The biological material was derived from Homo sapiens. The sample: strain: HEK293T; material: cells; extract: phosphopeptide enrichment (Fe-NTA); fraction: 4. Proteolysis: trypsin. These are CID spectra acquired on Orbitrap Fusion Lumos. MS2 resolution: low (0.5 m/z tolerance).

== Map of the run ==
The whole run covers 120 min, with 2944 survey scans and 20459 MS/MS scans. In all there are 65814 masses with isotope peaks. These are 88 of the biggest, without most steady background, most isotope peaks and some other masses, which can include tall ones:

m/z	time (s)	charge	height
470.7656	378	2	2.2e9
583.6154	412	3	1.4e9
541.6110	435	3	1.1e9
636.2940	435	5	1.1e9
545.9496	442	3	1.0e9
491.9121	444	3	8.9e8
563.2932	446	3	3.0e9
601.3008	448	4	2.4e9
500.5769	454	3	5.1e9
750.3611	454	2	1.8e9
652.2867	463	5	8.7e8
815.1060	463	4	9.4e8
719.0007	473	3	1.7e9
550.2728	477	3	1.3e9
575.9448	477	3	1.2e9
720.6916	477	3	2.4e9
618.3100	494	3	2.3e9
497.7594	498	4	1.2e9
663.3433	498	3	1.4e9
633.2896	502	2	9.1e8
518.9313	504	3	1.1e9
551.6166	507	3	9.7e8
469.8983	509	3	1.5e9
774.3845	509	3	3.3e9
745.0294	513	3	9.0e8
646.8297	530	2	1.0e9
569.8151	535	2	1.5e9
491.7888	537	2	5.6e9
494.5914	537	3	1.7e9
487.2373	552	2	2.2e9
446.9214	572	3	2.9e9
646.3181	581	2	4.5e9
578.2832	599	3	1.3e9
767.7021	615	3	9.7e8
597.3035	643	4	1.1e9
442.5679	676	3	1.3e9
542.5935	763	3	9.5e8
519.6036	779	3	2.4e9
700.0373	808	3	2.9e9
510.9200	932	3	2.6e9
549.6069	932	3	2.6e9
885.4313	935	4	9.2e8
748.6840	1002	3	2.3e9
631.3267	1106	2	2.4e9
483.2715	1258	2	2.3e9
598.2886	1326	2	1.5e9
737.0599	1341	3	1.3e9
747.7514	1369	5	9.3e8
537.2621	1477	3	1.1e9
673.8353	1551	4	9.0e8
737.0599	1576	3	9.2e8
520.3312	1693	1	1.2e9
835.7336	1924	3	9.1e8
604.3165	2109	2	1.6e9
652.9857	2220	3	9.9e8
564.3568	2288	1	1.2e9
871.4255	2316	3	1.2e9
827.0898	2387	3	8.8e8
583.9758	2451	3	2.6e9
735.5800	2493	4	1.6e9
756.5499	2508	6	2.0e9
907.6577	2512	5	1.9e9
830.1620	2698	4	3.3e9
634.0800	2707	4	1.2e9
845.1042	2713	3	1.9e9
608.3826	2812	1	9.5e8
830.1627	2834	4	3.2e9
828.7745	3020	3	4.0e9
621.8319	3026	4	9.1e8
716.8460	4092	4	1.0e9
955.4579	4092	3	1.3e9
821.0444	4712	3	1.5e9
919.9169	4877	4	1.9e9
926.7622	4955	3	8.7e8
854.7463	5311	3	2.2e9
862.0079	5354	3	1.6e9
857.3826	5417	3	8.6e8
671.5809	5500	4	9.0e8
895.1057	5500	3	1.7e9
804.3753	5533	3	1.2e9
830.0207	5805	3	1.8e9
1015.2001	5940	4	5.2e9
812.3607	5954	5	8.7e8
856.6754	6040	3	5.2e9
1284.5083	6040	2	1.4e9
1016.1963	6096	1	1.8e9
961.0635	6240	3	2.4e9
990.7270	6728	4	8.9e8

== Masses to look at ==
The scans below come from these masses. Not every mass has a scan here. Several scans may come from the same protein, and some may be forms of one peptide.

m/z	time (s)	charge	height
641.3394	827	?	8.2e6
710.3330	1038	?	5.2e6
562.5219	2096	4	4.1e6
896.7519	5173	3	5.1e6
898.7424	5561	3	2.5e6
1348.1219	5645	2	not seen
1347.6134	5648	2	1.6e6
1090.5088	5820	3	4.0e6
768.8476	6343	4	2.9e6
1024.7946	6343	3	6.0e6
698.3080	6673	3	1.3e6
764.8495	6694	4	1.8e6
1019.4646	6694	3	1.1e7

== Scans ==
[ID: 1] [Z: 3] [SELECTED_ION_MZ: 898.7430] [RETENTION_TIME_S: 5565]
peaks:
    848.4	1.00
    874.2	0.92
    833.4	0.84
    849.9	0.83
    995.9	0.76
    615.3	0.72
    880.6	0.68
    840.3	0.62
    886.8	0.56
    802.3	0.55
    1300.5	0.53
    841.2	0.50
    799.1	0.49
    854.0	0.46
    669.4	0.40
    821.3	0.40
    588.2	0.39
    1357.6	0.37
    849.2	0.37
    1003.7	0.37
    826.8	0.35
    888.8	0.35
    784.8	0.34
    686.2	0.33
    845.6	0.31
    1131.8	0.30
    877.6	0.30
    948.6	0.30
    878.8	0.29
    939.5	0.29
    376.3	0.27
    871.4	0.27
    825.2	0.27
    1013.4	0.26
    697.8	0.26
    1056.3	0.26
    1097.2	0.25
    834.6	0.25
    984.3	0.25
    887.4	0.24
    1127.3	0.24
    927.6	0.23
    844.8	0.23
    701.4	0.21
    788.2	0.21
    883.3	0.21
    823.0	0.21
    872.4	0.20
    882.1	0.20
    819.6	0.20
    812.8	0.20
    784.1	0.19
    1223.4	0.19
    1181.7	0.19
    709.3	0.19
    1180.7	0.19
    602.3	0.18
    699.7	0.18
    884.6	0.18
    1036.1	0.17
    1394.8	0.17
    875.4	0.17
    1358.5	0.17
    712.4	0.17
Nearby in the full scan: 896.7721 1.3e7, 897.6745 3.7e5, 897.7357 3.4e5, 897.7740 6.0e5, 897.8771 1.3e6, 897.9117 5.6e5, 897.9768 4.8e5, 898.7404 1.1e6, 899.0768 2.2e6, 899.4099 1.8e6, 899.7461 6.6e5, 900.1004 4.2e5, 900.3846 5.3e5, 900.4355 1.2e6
Best match: [TMT6plex]-AQWPQSEDEGPLNLTLDS[Phospho]DGGR
Certainty: high
Protein: a variant or close relative of Protein Wiz (WIZ, O95785)
Interpreted peaks:
- y6, 686.2
- y7, 799.1
- y9, 1013.4
- y10, 1127.3
- y12^2, 669.4
- y13^2, 697.8
- y16^2, 884.6
- b3, 615.3
- b4, 712.4
- b5, 840.3
- b9, 1300.5
- b10, 1357.6
- b12^2, 784.8
- b15^2, 948.6
- y6-H3PO4, 588.2
- y8-H3PO4, 802.3
- y8-NH3, 883.3
- b15-H2O^2, 939.5
- b18-H3PO4^2, 1097.2
- b10 13C, 1358.5

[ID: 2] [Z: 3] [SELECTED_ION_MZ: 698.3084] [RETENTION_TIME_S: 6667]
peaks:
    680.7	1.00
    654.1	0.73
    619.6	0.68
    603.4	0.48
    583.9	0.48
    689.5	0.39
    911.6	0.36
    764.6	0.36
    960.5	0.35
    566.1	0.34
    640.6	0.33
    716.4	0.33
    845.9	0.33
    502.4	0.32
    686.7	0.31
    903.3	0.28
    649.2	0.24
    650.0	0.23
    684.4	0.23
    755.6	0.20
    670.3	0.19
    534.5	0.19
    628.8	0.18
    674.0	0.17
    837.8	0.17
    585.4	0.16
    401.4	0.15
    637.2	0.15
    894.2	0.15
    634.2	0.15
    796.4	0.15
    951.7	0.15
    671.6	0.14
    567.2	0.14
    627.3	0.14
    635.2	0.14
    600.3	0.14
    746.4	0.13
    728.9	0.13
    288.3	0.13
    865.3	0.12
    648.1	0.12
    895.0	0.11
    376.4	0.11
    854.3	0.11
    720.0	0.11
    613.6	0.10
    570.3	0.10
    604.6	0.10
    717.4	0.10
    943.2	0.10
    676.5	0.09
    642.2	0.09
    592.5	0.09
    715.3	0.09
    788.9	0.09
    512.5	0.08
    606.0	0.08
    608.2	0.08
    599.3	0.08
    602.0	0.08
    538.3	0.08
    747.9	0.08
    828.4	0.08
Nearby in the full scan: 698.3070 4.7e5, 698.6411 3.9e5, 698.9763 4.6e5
Best match: [Acetyl]-MDNYADLS[Phospho]DTELTTLLR
Certainty: medium
Other possibilities: [Acetyl]-MDNYADLSDT[Phospho]ELTTLLR (very low)
Protein: Emerin (EMD, P50402)
Interpreted peaks (first sequence):
- y2, 288.3
- y3, 401.4
- y4, 502.4
- y5, 603.4
- y6, 716.4
- y11^2, 671.6
- y12^2, 728.9
- y13^2, 764.6
- y14^2, 845.9
- b5, 637.2
- b7, 865.3
- b11^2, 689.5
- b13^2, 796.4
- y5-H2O, 585.4
- y7-NH3, 828.4
- b4 or y10-H3PO4^2, 566.1
- y15^2 or b15^2, 903.3
- y5 13C, 604.6
- y6 13C, 717.4

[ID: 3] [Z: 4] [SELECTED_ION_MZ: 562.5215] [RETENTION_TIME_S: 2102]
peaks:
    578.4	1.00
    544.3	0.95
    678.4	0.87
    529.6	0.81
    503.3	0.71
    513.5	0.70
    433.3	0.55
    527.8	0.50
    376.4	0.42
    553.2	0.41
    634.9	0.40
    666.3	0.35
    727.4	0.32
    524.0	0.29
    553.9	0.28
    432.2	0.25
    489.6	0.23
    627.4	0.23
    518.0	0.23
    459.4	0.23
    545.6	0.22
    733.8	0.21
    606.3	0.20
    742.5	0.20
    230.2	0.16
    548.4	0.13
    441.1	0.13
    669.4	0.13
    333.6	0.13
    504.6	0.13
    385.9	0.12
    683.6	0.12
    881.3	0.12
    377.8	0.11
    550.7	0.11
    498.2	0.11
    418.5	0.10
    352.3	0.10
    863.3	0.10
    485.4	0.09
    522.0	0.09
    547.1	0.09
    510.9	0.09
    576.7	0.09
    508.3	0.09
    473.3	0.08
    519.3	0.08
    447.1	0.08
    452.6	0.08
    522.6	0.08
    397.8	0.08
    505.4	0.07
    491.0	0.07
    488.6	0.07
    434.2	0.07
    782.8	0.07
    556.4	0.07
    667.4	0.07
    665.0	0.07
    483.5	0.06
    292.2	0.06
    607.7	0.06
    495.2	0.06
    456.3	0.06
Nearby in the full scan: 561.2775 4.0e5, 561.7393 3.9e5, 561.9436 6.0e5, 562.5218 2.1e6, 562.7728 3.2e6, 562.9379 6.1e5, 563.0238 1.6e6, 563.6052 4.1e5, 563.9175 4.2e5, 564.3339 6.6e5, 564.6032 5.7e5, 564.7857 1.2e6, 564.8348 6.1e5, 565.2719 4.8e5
Best match: [TMT6plex]-DSAYQSITHYRPVSAS[Phospho]R
Certainty: low
Other possibilities: [TMT6plex]-DSAYQSITHYRPVS[Phospho]ASR (low)
Protein: Emerin (EMD, P50402)
Interpreted peaks (first sequence):
- y8^2, 508.3
- y10^2, 627.4
- y12^2, 727.4
- b2, 432.2
- b3, 503.3
- b4, 666.3
- b6, 881.3
- b8^2, 548.4
- y8-H3PO4^2, 459.4
- y10-H3PO4^2, 578.4
- y13-H3PO4^2, 742.5
- y12^3 or b3-H2O, 485.4
- y11-H3PO4^2 or y16^3, 634.9
- b4 13C, 667.4

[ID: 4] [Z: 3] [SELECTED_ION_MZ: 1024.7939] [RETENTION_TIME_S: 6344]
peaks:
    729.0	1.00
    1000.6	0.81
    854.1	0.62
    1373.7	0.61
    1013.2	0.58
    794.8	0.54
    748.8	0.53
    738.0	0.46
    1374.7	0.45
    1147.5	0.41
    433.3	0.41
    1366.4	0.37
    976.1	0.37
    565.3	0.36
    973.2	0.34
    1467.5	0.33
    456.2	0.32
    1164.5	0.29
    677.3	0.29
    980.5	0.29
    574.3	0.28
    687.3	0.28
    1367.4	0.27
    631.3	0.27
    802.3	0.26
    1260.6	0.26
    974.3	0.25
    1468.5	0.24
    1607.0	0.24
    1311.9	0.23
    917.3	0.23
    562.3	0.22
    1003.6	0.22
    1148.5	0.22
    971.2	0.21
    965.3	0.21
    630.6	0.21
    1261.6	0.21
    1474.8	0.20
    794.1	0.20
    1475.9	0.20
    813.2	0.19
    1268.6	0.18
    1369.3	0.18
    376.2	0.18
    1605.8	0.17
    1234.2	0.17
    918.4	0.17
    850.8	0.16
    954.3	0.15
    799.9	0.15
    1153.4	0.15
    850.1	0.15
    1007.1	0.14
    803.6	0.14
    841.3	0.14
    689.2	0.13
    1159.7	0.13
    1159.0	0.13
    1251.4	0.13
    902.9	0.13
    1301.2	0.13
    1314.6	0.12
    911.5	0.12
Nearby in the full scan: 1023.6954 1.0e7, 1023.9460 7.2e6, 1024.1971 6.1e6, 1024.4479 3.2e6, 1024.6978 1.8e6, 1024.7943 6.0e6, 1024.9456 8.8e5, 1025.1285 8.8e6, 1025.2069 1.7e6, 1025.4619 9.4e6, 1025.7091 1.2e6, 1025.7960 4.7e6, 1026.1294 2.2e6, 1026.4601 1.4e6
Best match: [TMT6plex]-VSSDALDTELLTMTDMM[Oxidation]S[Phospho]EDEGK[TMT6plex]
Certainty: medium
Other possibilities: [TMT6plex]-VSSDALDTELLTMTDM[Oxidation]MS[Phospho]EDEGK[TMT6plex] (very low)
Protein: Zinc finger MYM-type protein 2 (ZMYM2, Q9UBW7)
Interpreted peaks (first sequence):
- y1, 376.2
- y2, 433.3
- y3, 562.3
- y4, 677.3
- y6, 973.2
- y8, 1251.4
- y9, 1366.4
- y10, 1467.5
- y11^2, 799.9
- y12^2, 850.8
- b5, 689.2
- b6, 802.3
- b7, 917.3
- b9, 1147.5
- b9^2, 574.3
- b10, 1260.6
- b11, 1373.7
- b11^2, 687.3
- b12, 1474.8
- b12^2, 738.0
- b13, 1605.8
- b14^2, 854.1
- b15^2, 911.5
- y8-H3PO4, 1153.4
- y12-H2O^2, 841.3
- y14-H2O^2, 954.3
- b12-H2O^2, 729.0
- b7 13C, 918.4
- y6 13C, 974.3
- b9 13C, 1148.5
- b10 13C, 1261.6
- y9 13C, 1367.4
- b11 13C, 1374.7
- y10 13C, 1468.5
- b12 13C, 1475.9

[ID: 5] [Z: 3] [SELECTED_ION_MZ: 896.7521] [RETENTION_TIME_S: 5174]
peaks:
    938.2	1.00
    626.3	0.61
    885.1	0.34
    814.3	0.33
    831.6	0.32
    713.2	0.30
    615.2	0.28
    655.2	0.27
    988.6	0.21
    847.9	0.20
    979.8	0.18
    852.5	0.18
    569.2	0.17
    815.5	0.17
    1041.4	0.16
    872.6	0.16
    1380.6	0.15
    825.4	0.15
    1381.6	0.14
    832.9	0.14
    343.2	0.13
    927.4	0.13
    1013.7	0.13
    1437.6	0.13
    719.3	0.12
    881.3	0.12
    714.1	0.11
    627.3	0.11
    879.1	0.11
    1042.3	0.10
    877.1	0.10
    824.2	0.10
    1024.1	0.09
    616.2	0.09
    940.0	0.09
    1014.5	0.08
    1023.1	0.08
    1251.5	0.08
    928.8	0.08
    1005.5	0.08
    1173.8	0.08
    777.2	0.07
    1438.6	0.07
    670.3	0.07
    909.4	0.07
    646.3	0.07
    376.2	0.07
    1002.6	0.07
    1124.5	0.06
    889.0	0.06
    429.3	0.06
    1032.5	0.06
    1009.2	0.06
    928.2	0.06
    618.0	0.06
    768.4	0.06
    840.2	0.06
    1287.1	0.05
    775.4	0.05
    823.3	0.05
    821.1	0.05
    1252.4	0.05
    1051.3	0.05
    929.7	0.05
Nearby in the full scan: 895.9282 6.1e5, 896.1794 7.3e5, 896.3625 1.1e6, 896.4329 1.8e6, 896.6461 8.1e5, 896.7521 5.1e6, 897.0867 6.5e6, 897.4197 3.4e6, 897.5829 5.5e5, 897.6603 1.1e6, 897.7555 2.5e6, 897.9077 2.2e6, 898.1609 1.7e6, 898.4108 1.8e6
Best match: [TMT6plex]-AQWPQS[Phospho]EDEGPLNLTSGPEPAR
Certainty: high
Protein: Protein Wiz (WIZ, O95785)
Interpreted peaks:
- y3, 343.2
- y5, 569.2
- y7, 713.2
- y8, 814.3
- y9, 927.4
- y10, 1041.4
- y13^2, 655.2
- y14, 1437.6
- b2, 429.3
- b3, 615.2
- b9, 1380.6
- b12^2, 824.2
- b13^2, 881.3
- b14^2, 938.2
- b5-NH3, 823.3
- b12-H3PO4^2, 775.4
- b13-H2O^2, 872.6
- b14-H3PO4^2, 889.0
- b14-H2O^2, 928.8
- b16-H2O^2, 1023.1
- b19-H3PO4^2, 1124.5
- y6 or y12^2, 626.3
- y12 or b8, 1251.5
- b3 13C, 616.2
- y7 13C, 714.1
- y8 13C, 815.5
- y10 13C, 1042.3
- b9 13C, 1381.6
- y14 13C, 1438.6

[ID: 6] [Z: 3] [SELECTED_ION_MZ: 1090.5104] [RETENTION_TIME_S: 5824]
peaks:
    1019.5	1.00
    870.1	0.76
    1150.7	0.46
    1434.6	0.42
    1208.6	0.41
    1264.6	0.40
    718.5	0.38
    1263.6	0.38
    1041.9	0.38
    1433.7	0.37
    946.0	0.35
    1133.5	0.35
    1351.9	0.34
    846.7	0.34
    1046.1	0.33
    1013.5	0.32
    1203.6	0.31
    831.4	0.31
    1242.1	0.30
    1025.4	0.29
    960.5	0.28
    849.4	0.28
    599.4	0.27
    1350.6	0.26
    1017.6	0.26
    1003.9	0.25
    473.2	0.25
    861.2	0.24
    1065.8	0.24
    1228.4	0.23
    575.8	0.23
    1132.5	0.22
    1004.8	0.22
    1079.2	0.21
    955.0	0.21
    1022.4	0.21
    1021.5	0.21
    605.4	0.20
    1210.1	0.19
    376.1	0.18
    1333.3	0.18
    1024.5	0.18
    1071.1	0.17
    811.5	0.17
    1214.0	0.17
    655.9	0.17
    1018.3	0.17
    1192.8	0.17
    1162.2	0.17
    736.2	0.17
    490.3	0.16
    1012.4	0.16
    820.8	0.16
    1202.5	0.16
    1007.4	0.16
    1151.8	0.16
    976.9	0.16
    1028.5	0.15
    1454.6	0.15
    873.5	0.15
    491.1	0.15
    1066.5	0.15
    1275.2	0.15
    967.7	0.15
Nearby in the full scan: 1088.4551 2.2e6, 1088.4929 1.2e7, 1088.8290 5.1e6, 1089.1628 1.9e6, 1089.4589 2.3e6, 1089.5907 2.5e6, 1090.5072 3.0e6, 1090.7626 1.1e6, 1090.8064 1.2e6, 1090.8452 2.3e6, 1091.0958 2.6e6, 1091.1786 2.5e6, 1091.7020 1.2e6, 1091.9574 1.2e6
Best match: [TMT6plex]-TGNAYLTAELST[Phospho]PDGS[Phospho]VADGEILDNK[TMT6plex]
Certainty: fairly high
Other possibilities: [TMT6plex]-TGNAYLTAELS[Phospho]TPDGS[Phospho]VADGEILDNK[TMT6plex] (very low)
Protein: Tripartite motif-containing protein 2 (TRIM2, Q9C040)
Interpreted peaks (first sequence):
- y1, 376.1
- y2, 490.3
- y3, 605.4
- y4, 718.5
- y5, 831.4
- y6, 960.5
- y7, 1017.6
- y8, 1132.5
- y9, 1203.6
- y14^2, 870.1
- y16^2, 1003.9
- b5, 736.2
- b6, 849.4
- b8, 1021.5
- b10, 1263.6
- b11, 1350.6
- b23^2, 1333.3
- y2-NH3, 473.2
- y16-H3PO4^2, 955.0
- b9-NH3, 1133.5
- b12-H3PO4, 1433.7

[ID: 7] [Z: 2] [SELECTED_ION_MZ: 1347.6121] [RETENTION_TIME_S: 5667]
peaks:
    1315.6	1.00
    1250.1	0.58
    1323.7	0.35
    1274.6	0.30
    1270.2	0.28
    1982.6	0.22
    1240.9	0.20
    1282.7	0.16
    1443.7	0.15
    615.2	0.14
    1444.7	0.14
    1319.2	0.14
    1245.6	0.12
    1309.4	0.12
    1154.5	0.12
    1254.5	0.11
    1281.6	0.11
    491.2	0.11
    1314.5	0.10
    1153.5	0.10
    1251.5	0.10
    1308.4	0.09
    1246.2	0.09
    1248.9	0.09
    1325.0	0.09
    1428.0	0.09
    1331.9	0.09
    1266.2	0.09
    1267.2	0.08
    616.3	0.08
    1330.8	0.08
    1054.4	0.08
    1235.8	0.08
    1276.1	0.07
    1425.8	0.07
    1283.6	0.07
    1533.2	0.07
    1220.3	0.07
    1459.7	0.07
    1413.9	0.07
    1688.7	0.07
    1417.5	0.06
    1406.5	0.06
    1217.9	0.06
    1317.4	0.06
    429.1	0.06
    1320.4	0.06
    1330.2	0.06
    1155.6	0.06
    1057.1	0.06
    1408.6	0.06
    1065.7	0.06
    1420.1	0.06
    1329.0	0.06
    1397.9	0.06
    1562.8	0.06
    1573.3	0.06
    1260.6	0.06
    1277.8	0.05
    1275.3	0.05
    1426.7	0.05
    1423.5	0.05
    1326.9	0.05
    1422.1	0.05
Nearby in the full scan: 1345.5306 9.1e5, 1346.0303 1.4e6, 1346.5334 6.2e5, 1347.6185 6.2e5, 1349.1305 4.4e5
Best match: [TMT6plex]-AQWPQS[Phospho]EDEGPLNLTLDSDGGR
Certainty: fairly high
Protein: a variant or close relative of Protein Wiz (WIZ, O95785)
Interpreted peaks:
- y5, 491.2
- y13, 1314.5
- y14, 1443.7
- y18, 1982.6
- b2, 429.1
- b3, 615.2
- b8, 1251.5
- b8-H3PO4, 1153.5
- b9-H3PO4, 1282.7
- b9-H3PO4 13C, 1283.6
- y14 13C, 1444.7

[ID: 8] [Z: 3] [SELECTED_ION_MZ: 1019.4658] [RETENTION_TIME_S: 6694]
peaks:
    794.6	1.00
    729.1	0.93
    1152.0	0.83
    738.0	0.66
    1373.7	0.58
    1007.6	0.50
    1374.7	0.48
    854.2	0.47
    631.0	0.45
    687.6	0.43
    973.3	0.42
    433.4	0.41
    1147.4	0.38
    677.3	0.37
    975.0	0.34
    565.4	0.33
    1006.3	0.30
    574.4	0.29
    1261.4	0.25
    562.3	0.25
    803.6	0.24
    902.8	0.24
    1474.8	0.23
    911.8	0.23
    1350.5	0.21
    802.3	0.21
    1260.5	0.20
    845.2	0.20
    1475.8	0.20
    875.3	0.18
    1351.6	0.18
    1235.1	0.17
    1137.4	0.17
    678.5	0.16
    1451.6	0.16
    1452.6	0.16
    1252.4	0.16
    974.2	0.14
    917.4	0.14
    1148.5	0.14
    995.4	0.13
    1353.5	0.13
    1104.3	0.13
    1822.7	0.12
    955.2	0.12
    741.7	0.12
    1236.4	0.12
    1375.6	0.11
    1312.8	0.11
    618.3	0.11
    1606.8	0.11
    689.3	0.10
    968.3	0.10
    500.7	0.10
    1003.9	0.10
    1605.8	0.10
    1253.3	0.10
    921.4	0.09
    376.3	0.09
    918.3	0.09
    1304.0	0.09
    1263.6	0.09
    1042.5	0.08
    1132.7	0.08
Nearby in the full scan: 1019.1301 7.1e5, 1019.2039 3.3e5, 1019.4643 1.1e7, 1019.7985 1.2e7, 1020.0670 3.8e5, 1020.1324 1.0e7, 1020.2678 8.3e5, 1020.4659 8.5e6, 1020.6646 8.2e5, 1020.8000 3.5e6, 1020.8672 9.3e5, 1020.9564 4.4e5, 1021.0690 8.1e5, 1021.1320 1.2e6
Best match: [TMT6plex]-VSSDALDTELLTMTDMMS[Phospho]EDEGK[TMT6plex]
Certainty: high
Protein: Zinc finger MYM-type protein 2 (ZMYM2, Q9UBW7)
Interpreted peaks:
- y1, 376.3
- y2, 433.4
- y3, 562.3
- y4, 677.3
- y6, 973.3
- y7, 1104.3
- y9, 1350.5
- y10, 1451.6
- b4, 618.3
- b5, 689.3
- b7, 917.4
- b9^2, 574.4
- b10, 1260.5
- b10^2, 631.0
- b11, 1373.7
- b11^2, 687.6
- b12, 1474.8
- b12^2, 738.0
- b13, 1605.8
- b13^2, 803.6
- b14^2, 854.2
- b15^2, 911.8
- b17^2, 1042.5
- y6-H3PO4, 875.3
- y8-H3PO4, 1137.4
- y10-H3PO4, 1353.5
- b12-H2O^2, 729.1
- b13-H2O^2, 794.6
- b21-H3PO4^2, 1263.6
- b7 13C, 918.3
- y6 13C, 974.2
- y9 13C, 1351.6
- b11 13C, 1374.7
- y10 13C, 1452.6
- b12 13C, 1475.8
- b13 13C, 1606.8

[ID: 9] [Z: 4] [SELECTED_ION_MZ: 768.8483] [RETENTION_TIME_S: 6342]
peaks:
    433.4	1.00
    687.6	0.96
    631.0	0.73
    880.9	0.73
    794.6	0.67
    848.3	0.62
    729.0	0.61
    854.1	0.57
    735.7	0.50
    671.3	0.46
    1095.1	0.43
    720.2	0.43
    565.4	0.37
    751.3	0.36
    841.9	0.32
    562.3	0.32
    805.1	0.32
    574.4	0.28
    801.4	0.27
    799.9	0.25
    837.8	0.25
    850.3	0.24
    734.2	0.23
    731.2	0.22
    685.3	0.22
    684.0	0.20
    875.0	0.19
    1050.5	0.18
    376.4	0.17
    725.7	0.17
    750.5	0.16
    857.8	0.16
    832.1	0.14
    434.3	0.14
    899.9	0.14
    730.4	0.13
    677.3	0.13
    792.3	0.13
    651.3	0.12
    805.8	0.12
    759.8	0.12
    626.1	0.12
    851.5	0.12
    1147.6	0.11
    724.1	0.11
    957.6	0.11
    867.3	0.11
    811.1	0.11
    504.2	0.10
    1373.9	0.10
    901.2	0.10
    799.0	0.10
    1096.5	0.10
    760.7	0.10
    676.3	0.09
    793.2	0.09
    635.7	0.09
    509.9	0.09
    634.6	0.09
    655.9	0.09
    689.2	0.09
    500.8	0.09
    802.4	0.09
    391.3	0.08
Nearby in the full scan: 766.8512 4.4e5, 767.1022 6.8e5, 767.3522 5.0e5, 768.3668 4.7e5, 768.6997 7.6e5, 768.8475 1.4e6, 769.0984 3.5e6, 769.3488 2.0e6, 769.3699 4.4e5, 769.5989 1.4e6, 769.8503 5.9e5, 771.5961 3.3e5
Compared with scan 8, the neutral mass is about 15.99 Da heavier. Recurring here: that scan's b10^2, b11, b11^2, b14^2, y1, y2, y3 and y4. Shifted by that mass, divided by the ion's charge: that scan's b17^2 to 1050.5.
Best match: [TMT6plex]-VSSDALDTELLTMTDMM[Oxidation]S[Phospho]EDEGK[TMT6plex]
Certainty: low
Other possibilities: [TMT6plex]-VSSDALDTELLTMTDM[Oxidation]MS[Phospho]EDEGK[TMT6plex] (low)
Protein: Zinc finger MYM-type protein 2 (ZMYM2, Q9UBW7)
Interpreted peaks (first sequence):
- y1, 376.4
- y2, 433.4
- y3, 562.3
- y4, 677.3
- y9^2, 684.0
- y11^2, 799.9
- y12^2, 850.3
- b5, 689.2
- b9, 1147.6
- b10^2, 631.0
- b11, 1373.9
- b11^2, 687.6
- b14^2, 854.1
- b17^2, 1050.5
- y12-H3PO4^2, 801.4
- y13-H3PO4^2, 857.8
- b5-H2O, 671.3
- b12-H2O^2, 729.0
- b13-H2O^2, 794.6
- y2 13C, 434.3

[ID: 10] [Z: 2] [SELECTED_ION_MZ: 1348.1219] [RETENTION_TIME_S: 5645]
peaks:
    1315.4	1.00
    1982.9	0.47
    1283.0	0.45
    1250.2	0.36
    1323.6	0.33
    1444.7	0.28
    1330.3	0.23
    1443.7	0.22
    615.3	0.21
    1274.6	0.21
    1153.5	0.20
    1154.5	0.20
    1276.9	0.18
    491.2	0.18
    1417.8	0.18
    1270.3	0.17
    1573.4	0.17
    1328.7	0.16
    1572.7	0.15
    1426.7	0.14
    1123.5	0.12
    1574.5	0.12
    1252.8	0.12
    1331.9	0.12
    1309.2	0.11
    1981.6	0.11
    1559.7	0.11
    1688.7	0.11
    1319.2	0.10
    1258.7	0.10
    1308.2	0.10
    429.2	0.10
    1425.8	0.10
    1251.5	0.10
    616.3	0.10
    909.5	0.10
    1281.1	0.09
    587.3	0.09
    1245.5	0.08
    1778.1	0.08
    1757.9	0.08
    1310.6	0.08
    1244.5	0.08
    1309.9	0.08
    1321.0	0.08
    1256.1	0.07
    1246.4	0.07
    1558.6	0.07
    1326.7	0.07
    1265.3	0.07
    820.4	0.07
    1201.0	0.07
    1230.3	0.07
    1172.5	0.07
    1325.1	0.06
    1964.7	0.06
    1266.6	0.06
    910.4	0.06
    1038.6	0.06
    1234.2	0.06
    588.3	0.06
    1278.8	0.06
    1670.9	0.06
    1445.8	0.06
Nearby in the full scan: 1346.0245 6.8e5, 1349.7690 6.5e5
Relative to scan 7, the neutral mass is about 1.02 Da heavier. Recurring here: scan 7's b2, b3, b8 and y5.
Best match: [TMT6plex]-AQWPQS[Phospho]EDEGPLN[Deamidated]LTLDSDGGR
Certainty: low
Other possibilities: [TMT6plex]-AQWPQS[Phospho]EDEGPLNLTLDSDGGR as its M+1 isotope (very low)
Protein: a variant or close relative of Protein Wiz (WIZ, O95785)
Interpreted peaks (first sequence):
- y5, 491.2
- y8, 820.4
- y12, 1258.7
- y13, 1315.4
- y14, 1444.7
- y15, 1559.7
- y16, 1688.7
- b2, 429.2
- b3, 615.3
- b8, 1251.5
- y14-H2O, 1426.7
- y16-H2O, 1670.9
- y17-H3PO4, 1757.9
- y19-H3PO4, 1982.9
- b6-H3PO4, 909.5
- b7-H3PO4, 1038.6
- b8-H3PO4, 1153.5
- b14-H3PO4, 1778.1
- a3, 587.3
- b3 13C, 616.3
- b6-H3PO4 13C, 910.4
- y14 13C, 1445.8

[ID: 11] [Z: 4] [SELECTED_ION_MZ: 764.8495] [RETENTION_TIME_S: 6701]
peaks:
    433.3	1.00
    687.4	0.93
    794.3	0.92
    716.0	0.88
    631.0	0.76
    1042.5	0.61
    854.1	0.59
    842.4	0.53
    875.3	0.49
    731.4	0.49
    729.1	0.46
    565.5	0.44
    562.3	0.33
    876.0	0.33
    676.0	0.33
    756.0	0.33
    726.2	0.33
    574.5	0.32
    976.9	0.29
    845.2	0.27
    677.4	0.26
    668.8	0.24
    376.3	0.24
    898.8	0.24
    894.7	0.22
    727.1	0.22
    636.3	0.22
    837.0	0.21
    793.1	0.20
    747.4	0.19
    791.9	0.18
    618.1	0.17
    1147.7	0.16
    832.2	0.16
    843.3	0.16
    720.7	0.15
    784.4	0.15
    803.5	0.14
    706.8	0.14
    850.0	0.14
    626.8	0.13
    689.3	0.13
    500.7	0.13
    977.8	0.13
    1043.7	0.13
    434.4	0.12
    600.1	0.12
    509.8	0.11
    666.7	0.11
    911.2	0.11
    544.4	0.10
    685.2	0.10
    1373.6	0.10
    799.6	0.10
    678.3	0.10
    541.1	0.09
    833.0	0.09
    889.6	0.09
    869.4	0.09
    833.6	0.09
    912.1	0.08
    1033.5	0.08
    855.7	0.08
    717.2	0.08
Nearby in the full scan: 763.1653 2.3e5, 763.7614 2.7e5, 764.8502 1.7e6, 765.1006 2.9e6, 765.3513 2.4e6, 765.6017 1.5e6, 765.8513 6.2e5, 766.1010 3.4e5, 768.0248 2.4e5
Same neutral mass as scan 8, in a different charge state and at about the same time. Shared peaks include that scan's b11^2, b13^2, b14^2, b17^2, y1, y2, y3 and y4.
Best match: [TMT6plex]-VSSDALDTELLTMTDMMS[Phospho]EDEGK[TMT6plex]
Certainty: high
Protein: Zinc finger MYM-type protein 2 (ZMYM2, Q9UBW7)
Interpreted peaks:
- y1, 376.3
- y2, 433.3
- y3, 562.3
- y4, 677.4
- y9^2, 676.0
- y10^2, 726.2
- y11^2, 791.9
- y12^2, 842.4
- y13^2, 898.8
- b5, 689.3
- b9, 1147.7
- b11, 1373.6
- b11^2, 687.4
- b13^2, 803.5
- b14^2, 854.1
- b16^2, 976.9
- b17^2, 1042.5
- y3-H2O, 544.4
- y6-H3PO4, 875.3
- y13-H3PO4^2, 850.0
- b6-H2O, 784.4
- b12-H2O^2, 729.1
- b14-H2O^2, 845.2
- b17-H2O^2, 1033.5
- y2 13C, 434.4
- y4 13C, 678.3

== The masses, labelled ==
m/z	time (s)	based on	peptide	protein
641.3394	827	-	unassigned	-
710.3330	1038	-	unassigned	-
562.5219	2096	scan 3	[TMT6plex]-DSAYQSITHYRPVSAS[Phospho]R (site uncertain)	EMD
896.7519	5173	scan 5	[TMT6plex]-AQWPQS[Phospho]EDEGPLNLTSGPEPAR	WIZ
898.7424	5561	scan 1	[TMT6plex]-AQWPQSEDEGPLNLTLDS[Phospho]DGGR	a variant or close relative of WIZ
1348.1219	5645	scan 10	[TMT6plex]-AQWPQS[Phospho]EDEGPLN[Deamidated]LTLDSDGGR (uncertain)	a variant or close relative of WIZ
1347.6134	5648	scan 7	[TMT6plex]-AQWPQS[Phospho]EDEGPLNLTLDSDGGR	a variant or close relative of WIZ
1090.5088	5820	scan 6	[TMT6plex]-TGNAYLTAELST[Phospho]PDGS[Phospho]VADGEILDNK[TMT6plex] (site uncertain)	TRIM2
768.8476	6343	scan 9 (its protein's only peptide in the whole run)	[TMT6plex]-VSSDALDTELLTMTDMM[Oxidation]S[Phospho]EDEGK[TMT6plex] (site uncertain)	ZMYM2 (rests on one peptide)
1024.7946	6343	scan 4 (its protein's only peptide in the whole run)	[TMT6plex]-VSSDALDTELLTMTDMM[Oxidation]S[Phospho]EDEGK[TMT6plex] (site uncertain)	ZMYM2 (rests on one peptide)
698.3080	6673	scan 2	[Acetyl]-MDNYADLS[Phospho]DTELTTLLR (site uncertain)	EMD
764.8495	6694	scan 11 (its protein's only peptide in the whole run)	[TMT6plex]-VSSDALDTELLTMTDMMS[Phospho]EDEGK[TMT6plex]	ZMYM2 (rests on one peptide)
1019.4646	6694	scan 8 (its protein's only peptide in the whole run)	[TMT6plex]-VSSDALDTELLTMTDMMS[Phospho]EDEGK[TMT6plex]	ZMYM2 (rests on one peptide)

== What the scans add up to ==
- Scans 1, 5, 7 and 10: 2 peptides of Protein Wiz (WIZ, O95785) or of its close relatives.
- Scans 2 and 3: 2 peptides of Emerin (EMD, P50402). These scans cover residues 1-17 and 158-174 of its 254 residues.